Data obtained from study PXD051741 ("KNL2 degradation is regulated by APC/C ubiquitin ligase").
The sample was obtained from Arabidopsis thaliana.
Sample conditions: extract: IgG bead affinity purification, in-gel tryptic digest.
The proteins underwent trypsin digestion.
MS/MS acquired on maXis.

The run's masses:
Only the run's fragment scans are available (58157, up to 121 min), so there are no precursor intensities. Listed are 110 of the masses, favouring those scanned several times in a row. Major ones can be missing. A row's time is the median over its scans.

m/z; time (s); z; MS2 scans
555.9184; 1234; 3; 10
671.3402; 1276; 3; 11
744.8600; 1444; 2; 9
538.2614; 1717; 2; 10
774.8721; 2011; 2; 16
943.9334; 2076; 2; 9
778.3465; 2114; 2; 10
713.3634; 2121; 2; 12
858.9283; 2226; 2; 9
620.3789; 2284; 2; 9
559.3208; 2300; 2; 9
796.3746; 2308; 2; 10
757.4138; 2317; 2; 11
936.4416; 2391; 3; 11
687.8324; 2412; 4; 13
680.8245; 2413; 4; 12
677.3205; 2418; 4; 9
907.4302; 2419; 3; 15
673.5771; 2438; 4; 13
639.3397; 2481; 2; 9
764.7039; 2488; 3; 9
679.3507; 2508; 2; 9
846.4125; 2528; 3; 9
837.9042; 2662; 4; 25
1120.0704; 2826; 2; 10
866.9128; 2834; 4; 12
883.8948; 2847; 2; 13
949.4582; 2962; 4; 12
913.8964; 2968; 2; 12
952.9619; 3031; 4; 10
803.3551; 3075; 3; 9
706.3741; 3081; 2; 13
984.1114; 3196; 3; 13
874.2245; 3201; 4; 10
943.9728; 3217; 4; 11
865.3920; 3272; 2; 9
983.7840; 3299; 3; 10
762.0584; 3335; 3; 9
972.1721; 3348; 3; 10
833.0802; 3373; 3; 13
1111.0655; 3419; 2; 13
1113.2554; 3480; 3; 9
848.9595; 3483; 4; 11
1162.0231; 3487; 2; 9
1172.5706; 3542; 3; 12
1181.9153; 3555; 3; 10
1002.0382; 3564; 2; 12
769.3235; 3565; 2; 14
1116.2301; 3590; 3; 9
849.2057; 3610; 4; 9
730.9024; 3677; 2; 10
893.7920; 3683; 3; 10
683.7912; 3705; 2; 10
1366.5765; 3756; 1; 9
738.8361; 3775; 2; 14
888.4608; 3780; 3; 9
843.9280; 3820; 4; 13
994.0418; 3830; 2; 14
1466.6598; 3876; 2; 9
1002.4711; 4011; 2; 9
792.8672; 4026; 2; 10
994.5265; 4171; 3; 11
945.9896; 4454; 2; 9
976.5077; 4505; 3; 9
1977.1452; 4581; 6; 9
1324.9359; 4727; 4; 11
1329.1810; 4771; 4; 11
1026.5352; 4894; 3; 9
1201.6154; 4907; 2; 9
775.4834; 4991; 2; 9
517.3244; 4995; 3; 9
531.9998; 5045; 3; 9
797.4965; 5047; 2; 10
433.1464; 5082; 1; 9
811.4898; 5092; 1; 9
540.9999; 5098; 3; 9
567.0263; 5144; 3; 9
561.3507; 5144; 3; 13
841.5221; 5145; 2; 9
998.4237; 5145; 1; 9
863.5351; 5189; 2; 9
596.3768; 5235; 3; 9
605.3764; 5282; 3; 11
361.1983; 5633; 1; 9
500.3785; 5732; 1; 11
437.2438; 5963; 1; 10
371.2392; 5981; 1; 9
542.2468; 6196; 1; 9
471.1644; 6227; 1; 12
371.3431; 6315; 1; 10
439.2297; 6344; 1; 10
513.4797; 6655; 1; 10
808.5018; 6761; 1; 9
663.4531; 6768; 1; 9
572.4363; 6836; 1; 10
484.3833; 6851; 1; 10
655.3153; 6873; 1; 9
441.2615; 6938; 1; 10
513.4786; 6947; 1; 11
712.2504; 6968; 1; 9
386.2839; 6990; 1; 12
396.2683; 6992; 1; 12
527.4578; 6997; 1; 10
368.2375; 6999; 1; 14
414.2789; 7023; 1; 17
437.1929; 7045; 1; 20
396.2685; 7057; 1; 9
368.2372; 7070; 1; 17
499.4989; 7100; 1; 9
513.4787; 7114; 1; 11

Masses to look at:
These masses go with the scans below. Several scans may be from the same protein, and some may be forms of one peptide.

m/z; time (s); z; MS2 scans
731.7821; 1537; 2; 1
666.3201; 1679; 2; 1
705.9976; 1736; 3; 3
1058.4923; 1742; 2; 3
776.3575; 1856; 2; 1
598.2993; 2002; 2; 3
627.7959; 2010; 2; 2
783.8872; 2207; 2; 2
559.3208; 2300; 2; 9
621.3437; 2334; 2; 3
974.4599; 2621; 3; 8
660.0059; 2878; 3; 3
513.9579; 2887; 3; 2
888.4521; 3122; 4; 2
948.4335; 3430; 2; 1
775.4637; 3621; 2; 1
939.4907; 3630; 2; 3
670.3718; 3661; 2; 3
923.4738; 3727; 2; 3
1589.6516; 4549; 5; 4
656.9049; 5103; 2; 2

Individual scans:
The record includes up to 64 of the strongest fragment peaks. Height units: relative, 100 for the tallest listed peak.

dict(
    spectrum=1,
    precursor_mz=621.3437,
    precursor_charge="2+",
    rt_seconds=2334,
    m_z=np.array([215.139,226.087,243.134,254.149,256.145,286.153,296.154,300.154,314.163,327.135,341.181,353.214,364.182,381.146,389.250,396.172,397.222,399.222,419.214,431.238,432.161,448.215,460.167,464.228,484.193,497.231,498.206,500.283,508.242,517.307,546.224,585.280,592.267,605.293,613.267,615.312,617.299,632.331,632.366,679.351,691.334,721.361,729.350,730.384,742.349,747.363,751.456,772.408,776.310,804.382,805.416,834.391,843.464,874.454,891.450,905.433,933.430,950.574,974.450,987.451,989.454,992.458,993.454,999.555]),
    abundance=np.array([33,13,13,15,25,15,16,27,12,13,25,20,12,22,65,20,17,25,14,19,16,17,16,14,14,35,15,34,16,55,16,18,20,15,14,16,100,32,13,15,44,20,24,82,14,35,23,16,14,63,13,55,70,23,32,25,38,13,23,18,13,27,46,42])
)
Proposed sequence: EIGVLLGEQQR [99%]
From: Pumilio homolog 2 (APUM2, Q9ZW06) (or a close relative)
Peak annotations: 215.139 a2, 243.134 b2, 286.153 y2-NH3, 300.154 b3, 399.222 b4, 431.238 y3, 500.283 y9(2+), 617.299 y5, 730.384 y6, 843.464 y7, 999.555 y9

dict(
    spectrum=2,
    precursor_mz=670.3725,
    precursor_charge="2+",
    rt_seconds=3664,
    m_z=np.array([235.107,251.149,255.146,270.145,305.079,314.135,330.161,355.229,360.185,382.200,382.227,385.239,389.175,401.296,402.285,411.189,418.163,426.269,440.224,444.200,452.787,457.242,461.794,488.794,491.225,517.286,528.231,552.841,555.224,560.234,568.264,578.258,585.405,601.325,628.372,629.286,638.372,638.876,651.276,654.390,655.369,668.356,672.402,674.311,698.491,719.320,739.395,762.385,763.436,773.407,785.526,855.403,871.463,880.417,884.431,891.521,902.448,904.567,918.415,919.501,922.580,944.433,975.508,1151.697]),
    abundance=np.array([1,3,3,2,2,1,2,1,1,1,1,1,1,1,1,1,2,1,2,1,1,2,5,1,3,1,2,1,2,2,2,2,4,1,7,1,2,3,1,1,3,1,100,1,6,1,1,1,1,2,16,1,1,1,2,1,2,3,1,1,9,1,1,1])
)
Proposed sequence: (+42.01)-M(+15.99)DLHSLALILR [99%]
From: Importin beta-like SAD2 (SAD2, F4IRR2)
Peak annotations: 305.079 b2, 418.163 b3, 452.787 y8-H2O(2+), 461.794 y8(2+), 491.225 b4-CH4SO, 555.224 b4, 578.258 b5-CH4SO, 585.405 y5, 638.372 p-CH4SO(2+), 698.491 y6, 785.526 y7, 904.567 y8-H2O, 922.580 y8

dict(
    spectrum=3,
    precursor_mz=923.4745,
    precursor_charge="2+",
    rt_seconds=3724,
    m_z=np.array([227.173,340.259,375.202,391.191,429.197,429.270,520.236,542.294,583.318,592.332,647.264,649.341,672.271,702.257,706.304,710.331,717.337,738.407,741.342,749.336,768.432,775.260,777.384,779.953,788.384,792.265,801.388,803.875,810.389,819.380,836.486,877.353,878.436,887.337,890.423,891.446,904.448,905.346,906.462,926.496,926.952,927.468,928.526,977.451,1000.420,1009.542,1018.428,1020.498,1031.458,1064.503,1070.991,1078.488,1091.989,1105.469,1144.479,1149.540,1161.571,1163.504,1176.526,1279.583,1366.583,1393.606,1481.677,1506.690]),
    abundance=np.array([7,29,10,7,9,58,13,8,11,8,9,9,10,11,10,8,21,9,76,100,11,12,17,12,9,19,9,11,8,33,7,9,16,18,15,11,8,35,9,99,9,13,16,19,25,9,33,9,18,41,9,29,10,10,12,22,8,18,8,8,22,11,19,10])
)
Proposed sequence: ILLLDEATSALDAESER [99%]
From: ABC transporter B family member 4 (ABCB4, O80725) (or a close relative)
Peak annotations: 227.173 b2, 340.259 b3, 391.191 y3, 520.236 y4, 706.304 y6, 810.389 y15(2+), 819.380 y7, 890.423 y8, 977.451 y9, 1009.542 b10-H2O, 1078.488 y10, 1149.540 y11, 1393.606 y13, 1506.690 y14

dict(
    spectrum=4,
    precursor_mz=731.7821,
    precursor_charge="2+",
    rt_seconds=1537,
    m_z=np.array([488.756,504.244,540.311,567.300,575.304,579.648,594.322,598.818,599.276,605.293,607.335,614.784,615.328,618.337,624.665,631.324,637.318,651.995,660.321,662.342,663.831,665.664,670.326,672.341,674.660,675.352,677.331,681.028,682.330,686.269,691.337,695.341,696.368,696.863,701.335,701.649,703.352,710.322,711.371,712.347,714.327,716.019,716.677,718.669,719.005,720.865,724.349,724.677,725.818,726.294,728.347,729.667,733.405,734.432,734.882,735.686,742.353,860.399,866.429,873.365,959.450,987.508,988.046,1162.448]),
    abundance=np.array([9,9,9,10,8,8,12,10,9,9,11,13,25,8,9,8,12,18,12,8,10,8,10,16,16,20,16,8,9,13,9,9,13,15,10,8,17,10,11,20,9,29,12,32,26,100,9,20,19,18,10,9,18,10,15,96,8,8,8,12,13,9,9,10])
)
Proposed sequence: GNEDSSFGDDYEK [90%]
From: Pumilio homolog 2 (APUM2, Q9ZW06) (or a close relative)
Peak annotations: 726.294 y6, 873.365 y7, 1162.448 y10

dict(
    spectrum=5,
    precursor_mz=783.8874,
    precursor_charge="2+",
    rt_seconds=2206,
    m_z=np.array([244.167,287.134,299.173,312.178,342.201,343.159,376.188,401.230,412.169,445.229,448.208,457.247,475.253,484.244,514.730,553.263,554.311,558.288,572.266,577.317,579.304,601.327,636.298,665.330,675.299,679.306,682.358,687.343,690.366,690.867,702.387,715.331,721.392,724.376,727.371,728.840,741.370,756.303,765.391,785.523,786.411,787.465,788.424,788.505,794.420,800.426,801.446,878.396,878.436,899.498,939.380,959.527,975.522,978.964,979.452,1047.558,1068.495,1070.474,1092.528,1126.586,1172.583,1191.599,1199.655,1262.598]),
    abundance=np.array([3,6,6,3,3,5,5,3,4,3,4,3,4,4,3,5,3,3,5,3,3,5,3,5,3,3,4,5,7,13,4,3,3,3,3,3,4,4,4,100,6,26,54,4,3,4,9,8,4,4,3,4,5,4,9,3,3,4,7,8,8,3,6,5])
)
Proposed sequence: EVFVLTGNTSSEQR [90%]
From: Protein CHROMATIN REMODELING 35 (DRD1, Q9SIW2)
Peak annotations: 376.188 b3, 457.247 b4-H2O, 475.253 b4, 878.396 y8, 979.452 y9, 1092.528 y10, 1191.599 y11

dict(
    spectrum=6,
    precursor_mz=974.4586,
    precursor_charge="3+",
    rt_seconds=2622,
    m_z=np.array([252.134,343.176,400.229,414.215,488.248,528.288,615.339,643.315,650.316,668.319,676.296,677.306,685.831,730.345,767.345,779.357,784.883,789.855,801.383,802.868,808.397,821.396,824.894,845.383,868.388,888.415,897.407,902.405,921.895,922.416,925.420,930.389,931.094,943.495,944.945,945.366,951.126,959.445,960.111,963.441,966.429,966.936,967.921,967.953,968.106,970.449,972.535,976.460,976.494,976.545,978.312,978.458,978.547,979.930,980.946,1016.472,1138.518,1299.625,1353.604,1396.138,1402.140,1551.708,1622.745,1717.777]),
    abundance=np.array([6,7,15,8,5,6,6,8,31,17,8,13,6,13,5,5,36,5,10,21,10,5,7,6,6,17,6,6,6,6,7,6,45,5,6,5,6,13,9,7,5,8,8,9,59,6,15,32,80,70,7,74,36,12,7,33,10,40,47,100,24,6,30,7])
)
Proposed sequence: WGVAPPAEN(+0.98)GSASGAPTAPSVGASASDQPQR [90%]
From: Protein TOPLESS (TPL, Q94AI7)
Peak annotations: 343.176 b3, 400.229 y3, 414.215 b4, 528.288 y4, 643.315 y5, 650.316 y13(2+), 685.831 y14(2+), 730.345 y6, 784.883 y16(2+), 801.383 y7, 808.397 b8, 888.415 y8, 959.445 y9, 1016.472 y10, 1138.518 b12, 1299.625 y13, 1353.604 b15, 1551.708 b17, 1622.745 b18

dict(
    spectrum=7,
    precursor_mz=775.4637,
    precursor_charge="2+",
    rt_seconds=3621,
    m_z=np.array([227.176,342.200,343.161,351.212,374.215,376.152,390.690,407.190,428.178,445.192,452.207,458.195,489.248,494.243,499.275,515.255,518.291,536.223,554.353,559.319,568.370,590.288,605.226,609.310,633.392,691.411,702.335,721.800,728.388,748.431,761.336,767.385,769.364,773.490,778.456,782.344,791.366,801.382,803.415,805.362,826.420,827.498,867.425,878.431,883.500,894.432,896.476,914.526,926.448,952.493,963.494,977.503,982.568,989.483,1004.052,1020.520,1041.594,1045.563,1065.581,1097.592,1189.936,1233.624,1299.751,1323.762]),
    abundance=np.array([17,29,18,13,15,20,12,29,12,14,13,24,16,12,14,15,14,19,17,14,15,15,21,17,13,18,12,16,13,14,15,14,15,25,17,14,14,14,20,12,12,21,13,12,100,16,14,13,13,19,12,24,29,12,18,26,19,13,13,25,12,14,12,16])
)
Proposed sequence: ILILDVPLNPSVTR [75%]
From: Protein CHROMATIN REMODELING 35 (DRD1, Q9SIW2), if the peptide is right
Peak annotations: 227.176 b2, 559.319 y5, 568.370 b5, 883.500 y8, 982.568 y9, 1097.592 y10, 1323.762 y12

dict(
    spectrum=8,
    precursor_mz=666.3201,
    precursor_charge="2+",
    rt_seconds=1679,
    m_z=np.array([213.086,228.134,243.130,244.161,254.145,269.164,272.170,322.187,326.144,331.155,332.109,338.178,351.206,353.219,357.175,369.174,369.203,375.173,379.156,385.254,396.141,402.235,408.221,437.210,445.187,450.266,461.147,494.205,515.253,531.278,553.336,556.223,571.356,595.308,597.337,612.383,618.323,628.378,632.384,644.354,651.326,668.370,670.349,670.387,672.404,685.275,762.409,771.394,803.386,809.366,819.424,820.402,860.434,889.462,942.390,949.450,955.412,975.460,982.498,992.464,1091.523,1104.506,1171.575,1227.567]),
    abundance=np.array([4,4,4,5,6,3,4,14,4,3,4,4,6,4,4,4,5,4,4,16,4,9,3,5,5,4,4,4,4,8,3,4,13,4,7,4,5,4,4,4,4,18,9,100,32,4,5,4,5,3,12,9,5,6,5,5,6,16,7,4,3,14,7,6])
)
Proposed sequence: NIEDSEIESAPK [90%]
From: Importin beta-like SAD2 (SAD2, F4IRR2)
Peak annotations: 228.134 b2, 244.161 y2, 357.175 b3, 402.235 y4, 531.278 y5, 644.354 y6, 860.434 y8, 975.460 y9, 1104.506 y10

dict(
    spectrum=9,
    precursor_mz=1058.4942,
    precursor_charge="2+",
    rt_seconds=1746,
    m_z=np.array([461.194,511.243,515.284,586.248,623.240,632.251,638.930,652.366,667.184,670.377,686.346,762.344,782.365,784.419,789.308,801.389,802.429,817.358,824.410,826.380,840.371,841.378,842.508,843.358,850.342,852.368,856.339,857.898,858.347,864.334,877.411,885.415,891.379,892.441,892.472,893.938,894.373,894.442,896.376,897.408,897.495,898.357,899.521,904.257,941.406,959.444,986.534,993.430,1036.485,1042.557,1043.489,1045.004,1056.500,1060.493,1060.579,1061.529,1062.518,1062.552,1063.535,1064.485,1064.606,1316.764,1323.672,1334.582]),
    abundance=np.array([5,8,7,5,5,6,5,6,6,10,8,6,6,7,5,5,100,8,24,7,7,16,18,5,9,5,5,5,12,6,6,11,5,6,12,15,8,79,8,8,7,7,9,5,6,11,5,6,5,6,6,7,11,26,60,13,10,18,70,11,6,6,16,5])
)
Proposed sequence: TPPTNASLDYPSADSEHVSK [90%]
From: Protein TOPLESS (TPL, Q94AI7)
Peak annotations: 511.243 b5, 686.346 y6, 959.444 y9, 1056.500 y10, 1060.493 b10, 1334.582 y12

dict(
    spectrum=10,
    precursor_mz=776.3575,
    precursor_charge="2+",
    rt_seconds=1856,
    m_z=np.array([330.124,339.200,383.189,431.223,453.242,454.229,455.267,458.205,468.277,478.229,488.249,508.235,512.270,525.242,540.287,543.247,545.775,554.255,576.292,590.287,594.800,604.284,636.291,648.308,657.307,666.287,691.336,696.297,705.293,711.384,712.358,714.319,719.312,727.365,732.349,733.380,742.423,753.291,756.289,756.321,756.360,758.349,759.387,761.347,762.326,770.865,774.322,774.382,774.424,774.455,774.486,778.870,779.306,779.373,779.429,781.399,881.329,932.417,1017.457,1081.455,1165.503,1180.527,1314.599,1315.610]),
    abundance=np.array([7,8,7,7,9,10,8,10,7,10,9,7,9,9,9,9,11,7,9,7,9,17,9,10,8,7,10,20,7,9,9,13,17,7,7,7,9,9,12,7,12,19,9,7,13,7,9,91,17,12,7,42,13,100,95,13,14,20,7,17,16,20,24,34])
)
Proposed sequence: SANVVSIQGM(+15.99)N(+0.98)GDSR [50%]
From: Protein TOPLESS (TPL, Q94AI7), if the peptide is right
Peak annotations: 453.242 b5-H2O, 454.229 b5-NH3, 540.287 b6-H2O, 753.291 y7, 881.329 y8, 1017.457 y10-CH4SO, 1081.455 y10, 1180.527 y11

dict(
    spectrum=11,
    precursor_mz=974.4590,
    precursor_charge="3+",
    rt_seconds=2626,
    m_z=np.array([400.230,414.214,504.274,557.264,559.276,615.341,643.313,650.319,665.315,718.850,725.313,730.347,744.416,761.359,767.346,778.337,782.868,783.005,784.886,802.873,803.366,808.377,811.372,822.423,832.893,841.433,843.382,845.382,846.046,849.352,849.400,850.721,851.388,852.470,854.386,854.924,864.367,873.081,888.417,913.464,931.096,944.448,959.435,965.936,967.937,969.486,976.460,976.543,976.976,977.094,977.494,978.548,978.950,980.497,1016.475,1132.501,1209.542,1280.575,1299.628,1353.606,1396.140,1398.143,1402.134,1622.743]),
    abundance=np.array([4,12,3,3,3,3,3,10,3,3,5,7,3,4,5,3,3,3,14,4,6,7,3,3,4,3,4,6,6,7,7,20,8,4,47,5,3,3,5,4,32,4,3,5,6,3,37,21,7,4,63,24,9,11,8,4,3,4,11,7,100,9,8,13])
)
The same precursor as scan 6 and at about the same time. Recurring here: that scan's y3, y5, y6, y8, y10, y13, y13(2+) and y16(2+).
Proposed sequence: WGVAPPAEN(+0.98)GSASGAPTAPSVGASASDQPQR [75%]
From: Protein TOPLESS (TPL, Q94AI7), if the peptide is right
Peak annotations: 400.230 y3, 414.214 b4, 643.313 y5, 650.319 y13(2+), 730.347 y6, 784.886 y16(2+), 888.417 y8, 1016.475 y10, 1299.628 y13, 1353.606 b15, 1622.743 b18

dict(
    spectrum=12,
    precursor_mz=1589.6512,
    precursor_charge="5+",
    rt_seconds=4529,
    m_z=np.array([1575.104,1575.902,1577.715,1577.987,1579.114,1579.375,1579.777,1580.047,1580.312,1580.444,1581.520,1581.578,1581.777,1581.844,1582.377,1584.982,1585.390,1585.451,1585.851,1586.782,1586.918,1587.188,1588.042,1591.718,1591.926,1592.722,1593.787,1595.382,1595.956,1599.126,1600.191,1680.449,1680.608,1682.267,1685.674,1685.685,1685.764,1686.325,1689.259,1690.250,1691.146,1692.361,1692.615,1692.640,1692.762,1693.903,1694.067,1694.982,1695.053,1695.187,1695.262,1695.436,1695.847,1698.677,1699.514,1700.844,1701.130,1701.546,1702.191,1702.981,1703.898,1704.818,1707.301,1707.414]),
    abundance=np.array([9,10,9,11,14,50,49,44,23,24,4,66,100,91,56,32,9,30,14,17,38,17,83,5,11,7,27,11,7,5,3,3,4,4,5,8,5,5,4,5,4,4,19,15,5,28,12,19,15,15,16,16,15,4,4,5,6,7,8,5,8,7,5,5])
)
Proposed sequence: not identified

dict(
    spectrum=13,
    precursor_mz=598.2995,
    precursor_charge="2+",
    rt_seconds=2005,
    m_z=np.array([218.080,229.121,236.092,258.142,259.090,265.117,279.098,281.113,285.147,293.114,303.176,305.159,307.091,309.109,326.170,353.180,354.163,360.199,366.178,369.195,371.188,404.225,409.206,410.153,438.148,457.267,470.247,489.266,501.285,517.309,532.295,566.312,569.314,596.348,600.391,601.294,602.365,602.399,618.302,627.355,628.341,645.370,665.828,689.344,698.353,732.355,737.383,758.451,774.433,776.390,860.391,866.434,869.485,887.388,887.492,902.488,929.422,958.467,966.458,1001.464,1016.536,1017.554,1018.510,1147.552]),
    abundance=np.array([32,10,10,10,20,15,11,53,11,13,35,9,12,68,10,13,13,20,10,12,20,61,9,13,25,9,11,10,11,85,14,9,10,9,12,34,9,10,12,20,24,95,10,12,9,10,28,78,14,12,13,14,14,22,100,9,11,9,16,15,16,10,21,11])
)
Proposed sequence: no peptide assigned

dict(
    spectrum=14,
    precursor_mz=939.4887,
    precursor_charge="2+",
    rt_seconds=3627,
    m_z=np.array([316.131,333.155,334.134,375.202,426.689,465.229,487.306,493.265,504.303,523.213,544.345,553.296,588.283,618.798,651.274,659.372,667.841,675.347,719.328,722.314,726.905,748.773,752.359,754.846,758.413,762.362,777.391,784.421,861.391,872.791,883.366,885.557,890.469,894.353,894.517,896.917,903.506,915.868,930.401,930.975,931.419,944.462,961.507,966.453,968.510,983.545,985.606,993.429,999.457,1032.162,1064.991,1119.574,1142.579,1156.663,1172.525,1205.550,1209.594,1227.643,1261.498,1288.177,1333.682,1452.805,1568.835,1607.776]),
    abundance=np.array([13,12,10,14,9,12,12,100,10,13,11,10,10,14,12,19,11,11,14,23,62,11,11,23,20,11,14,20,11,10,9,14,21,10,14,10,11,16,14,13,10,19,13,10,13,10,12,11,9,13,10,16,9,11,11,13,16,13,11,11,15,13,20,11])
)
Proposed sequence: FYDPQAGDVLIDGINLK [90%]
From: ABC transporter B family member 4 (ABCB4, O80725)
Peak annotations: 523.213 b4, 544.345 y5, 651.274 b5, 659.372 y6, 722.314 b6, 726.905 y14(2+), 784.421 y15(2+), 894.353 b8, 930.975 p-NH3(2+), 993.429 b9, 1156.663 y11, 1452.805 y14

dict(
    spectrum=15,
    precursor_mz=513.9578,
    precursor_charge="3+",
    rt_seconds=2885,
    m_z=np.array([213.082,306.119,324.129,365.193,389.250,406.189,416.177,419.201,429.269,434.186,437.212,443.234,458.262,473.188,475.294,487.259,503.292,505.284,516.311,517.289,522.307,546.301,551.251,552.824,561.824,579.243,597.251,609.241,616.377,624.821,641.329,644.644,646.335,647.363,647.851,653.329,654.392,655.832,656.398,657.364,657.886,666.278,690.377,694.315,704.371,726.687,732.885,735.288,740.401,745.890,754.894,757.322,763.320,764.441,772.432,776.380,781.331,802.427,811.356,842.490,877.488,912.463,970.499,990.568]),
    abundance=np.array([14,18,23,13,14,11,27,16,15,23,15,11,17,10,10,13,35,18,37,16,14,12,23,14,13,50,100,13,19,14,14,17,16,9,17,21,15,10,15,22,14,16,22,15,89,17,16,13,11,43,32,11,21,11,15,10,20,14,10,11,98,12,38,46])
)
Proposed sequence: ILEGHLNFLNTIR [99%]
From: Importin beta-like SAD2 (SAD2, F4IRR2)
Peak annotations: 389.250 y3, 503.292 y4, 616.377 y5, 877.488 y7, 990.568 y8

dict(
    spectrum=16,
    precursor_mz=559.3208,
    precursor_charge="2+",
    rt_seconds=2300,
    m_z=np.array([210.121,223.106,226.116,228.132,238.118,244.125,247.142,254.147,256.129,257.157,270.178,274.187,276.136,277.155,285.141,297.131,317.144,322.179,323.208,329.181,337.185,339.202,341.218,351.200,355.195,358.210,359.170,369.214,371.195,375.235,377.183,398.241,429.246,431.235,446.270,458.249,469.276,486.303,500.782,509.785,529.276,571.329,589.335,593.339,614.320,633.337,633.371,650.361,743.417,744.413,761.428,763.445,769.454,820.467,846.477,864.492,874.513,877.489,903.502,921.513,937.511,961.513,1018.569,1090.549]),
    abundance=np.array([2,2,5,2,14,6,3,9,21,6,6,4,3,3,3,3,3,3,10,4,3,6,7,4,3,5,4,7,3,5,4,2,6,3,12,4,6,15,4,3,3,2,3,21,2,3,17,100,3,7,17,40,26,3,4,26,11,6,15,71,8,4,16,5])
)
Proposed sequence: DKLQFPTLR [99%]
From: Protein TOPLESS (TPL, Q94AI7) (or a close relative)
Peak annotations: 226.116 b2-H2O, 244.125 b2, 339.202 b3-H2O, 429.246 y7-NH3(2+), 469.276 y4-NH3, 486.303 y4, 633.371 y5, 743.417 y6-H2O, 761.428 y6, 874.513 y7

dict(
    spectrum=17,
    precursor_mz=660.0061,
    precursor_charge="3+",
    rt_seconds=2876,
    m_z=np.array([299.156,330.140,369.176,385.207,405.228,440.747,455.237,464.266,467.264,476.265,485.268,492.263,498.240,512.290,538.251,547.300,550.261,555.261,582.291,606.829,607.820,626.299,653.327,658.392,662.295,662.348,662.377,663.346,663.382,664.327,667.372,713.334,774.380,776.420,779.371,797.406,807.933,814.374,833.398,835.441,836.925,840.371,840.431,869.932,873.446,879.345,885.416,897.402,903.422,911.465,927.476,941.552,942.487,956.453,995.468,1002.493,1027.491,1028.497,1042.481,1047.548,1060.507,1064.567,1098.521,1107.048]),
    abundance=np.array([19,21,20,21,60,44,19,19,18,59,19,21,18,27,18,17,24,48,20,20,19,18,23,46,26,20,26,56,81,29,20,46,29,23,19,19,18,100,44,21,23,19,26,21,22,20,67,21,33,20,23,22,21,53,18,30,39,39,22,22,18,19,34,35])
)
Proposed sequence: PAINSIAAAAAAAATSAGHADR [90%]
From: Protein TOPLESS (TPL, Q94AI7)
Peak annotations: 498.240 y4, 555.261 y5, 626.299 y6, 667.372 b7, 713.334 y7, 814.374 y8, 885.416 y9, 956.453 y10, 1027.491 y11, 1028.497 y11 iso1, 1098.521 y12

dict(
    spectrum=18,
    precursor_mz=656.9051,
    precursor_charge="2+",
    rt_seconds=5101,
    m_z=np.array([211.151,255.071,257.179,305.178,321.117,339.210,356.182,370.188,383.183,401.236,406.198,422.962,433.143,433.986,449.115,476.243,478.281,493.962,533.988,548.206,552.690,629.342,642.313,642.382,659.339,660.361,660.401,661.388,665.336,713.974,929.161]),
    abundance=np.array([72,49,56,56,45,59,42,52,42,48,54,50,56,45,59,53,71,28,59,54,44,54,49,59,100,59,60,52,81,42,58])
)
Proposed sequence: LSVTKKPAKGAGR [40%]
From: High mobility group B protein 2 (HMGB2, O49596), if the peptide is right
Peak annotations: 401.236 b4

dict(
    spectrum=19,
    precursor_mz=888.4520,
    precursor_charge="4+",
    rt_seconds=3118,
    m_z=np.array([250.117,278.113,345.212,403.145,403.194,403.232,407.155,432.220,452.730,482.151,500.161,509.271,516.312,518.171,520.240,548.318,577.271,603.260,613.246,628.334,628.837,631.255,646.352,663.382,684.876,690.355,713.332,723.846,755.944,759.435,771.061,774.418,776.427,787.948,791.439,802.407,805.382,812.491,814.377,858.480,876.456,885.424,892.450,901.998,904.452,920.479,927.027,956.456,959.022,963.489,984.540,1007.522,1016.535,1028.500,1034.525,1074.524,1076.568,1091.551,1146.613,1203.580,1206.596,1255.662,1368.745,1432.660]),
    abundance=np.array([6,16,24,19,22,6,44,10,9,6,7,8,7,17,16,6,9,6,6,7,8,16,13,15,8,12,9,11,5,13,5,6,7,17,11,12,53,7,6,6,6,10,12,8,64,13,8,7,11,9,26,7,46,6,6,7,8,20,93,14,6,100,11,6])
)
Compared with scan 17, the neutral mass is about 1572.78 Da heavier. Shared peaks include that scan's y7, y8, y9 and y10.
Proposed sequence: LLHTFENISSESSKPAINSIAAAAAAAATSAGHADR [60%]
From: Protein TOPLESS (TPL, Q94AI7), if the peptide is right
Peak annotations: 713.332 y7, 771.061 b22(3+), 814.377 y8, 885.424 y9, 956.456 y10, 1028.500 b19(2+), 1076.568 b20-NH3(2+)

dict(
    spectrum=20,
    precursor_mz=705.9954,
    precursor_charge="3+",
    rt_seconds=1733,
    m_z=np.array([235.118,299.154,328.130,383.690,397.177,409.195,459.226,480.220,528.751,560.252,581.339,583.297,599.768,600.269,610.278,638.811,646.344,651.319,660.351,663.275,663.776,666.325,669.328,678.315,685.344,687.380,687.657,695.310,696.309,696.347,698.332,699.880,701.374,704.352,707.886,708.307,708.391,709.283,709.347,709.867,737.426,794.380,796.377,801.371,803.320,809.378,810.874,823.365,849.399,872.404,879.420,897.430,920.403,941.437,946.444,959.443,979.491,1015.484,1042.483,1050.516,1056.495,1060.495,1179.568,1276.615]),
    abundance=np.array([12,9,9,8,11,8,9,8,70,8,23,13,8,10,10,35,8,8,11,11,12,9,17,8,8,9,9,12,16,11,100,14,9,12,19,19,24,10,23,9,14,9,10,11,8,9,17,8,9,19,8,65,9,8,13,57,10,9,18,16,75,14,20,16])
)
Same neutral mass as scan 9, in a different charge state and at about the same time. Shared peaks include scan 9's b10, y9 and y10.
Proposed sequence: TPPTNASLDYPSADSEHVSK [90%]
From: Protein TOPLESS (TPL, Q94AI7)
Peak annotations: 480.220 y9(2+), 528.751 y10(2+), 610.278 y11(2+), 651.319 b7-H2O, 669.328 b7, 801.371 y7, 872.404 y8, 879.420 b9-H2O, 897.430 b9, 941.437 y9-H2O, 959.443 y9, 1042.483 b10-H2O, 1056.495 y10, 1060.495 b10

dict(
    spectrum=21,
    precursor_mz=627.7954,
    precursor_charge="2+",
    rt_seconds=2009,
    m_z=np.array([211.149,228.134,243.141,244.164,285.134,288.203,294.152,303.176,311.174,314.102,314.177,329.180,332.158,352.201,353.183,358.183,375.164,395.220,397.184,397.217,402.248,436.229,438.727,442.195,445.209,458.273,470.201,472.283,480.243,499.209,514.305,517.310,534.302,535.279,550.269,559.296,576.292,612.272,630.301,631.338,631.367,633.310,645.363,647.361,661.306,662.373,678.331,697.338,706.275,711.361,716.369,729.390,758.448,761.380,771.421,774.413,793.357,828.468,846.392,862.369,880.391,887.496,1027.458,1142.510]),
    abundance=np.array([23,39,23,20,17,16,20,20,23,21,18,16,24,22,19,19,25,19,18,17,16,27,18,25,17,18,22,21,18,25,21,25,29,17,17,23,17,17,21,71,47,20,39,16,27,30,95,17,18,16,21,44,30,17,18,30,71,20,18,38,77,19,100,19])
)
Proposed sequence: INFSDQNNFR [99%]
From: Importin beta-like SAD2 (SAD2, F4IRR2)
Peak annotations: 228.134 b2, 397.184 y6(2+), 436.229 y3, 445.209 b4-NH3, 550.269 y4, 661.306 y5-NH3, 678.331 y5, 793.357 y6, 880.391 y7, 1027.458 y8

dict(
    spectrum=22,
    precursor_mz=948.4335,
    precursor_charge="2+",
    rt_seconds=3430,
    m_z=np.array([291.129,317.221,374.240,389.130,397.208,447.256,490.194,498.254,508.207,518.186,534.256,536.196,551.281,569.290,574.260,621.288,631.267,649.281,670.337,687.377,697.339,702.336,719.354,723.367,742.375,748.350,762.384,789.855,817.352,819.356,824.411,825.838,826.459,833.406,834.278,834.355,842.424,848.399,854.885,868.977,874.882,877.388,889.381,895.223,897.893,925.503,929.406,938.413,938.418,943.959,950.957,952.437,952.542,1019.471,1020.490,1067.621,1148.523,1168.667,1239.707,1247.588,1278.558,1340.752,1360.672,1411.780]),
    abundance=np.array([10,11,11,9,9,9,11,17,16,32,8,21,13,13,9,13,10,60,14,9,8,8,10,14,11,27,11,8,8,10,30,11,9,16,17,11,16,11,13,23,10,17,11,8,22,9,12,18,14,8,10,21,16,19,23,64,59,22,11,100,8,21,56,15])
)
Proposed sequence: DGESFIVEWNESEGAVK [99%]
From: Protein TOPLESS (TPL, Q94AI7) (or a close relative)
Peak annotations: 317.221 y3, 374.240 y4, 389.130 b4, 447.256 int(SFIV), 508.207 a5, 518.186 b5-H2O, 536.196 b5, 621.288 a6, 631.267 b6-H2O, 649.281 b6, 702.336 y7-NH3, 719.354 y7, 748.350 b7, 833.406 y8, 877.388 b8, 1019.471 y9, 1148.523 y10, 1247.588 y11, 1360.672 y12

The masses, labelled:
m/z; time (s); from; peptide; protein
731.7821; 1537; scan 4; GNEDSSFGDDYEK; APUM2 (or a close relative)
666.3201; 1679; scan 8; NIEDSEIESAPK; SAD2
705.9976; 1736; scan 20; TPPTNASLDYPSADSEHVSK; TPL
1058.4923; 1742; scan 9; TPPTNASLDYPSADSEHVSK; TPL
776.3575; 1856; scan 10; SANVVSIQGM(+15.99)N(+0.98)GDSR (uncertain); TPL, if the peptide is right
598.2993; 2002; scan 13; unlabelled; -
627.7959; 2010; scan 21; INFSDQNNFR; SAD2
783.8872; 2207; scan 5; EVFVLTGNTSSEQR; DRD1
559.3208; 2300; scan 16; DKLQFPTLR; TPL (or a close relative)
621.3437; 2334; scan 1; EIGVLLGEQQR; APUM2 (or a close relative)
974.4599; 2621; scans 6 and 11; WGVAPPAEN(+0.98)GSASGAPTAPSVGASASDQPQR; TPL
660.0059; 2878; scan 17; PAINSIAAAAAAAATSAGHADR; TPL
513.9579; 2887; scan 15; ILEGHLNFLNTIR; SAD2
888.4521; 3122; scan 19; LLHTFENISSESSKPAINSIAAAAAAAATSAGHADR (uncertain); TPL, if the peptide is right
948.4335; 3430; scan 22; DGESFIVEWNESEGAVK; TPL (or a close relative)
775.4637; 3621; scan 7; ILILDVPLNPSVTR (uncertain); DRD1, if the peptide is right
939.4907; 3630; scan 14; FYDPQAGDVLIDGINLK; ABCB4
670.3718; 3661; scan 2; (+42.01)-M(+15.99)DLHSLALILR; SAD2
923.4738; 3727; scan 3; ILLLDEATSALDAESER; ABCB4 (or a close relative)
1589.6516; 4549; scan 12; unlabelled; -
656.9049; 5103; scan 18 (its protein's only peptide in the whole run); LSVTKKPAKGAGR (only a guess); HMGB2, if the peptide is right (rests on one peptide)

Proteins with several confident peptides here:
- Scans 1 and 4: 2 peptides of Pumilio homolog 2 (APUM2, Q9ZW06). These scans cover residues 13-36 of its 972 residues. Each could also come from a close relative.
- Scans 2, 8, 15 and 21: 4 peptides of Importin beta-like SAD2 (SAD2, F4IRR2). These scans cover residues 1-11, 301-313, 494-503 and 741-752 of its 1040 residues.
- Scans 3 and 14: 2 peptides of ABC transporter B family member 4 (ABCB4, O80725). These scans cover residues 435-451 and 543-559 of its 1286 residues. 1 of the peptides could also come from a close relative.
- Scans 6, 9, 16, 17, 20 and 22: 5 peptides of Protein TOPLESS (TPL, Q94AI7). These scans cover residues 159-167, 286-305, 573-589, 690-711 and 1101-1131 of its 1131 residues. 2 of the peptides could also come from a close relative. Scans 10, 11 and 19 may belong here too.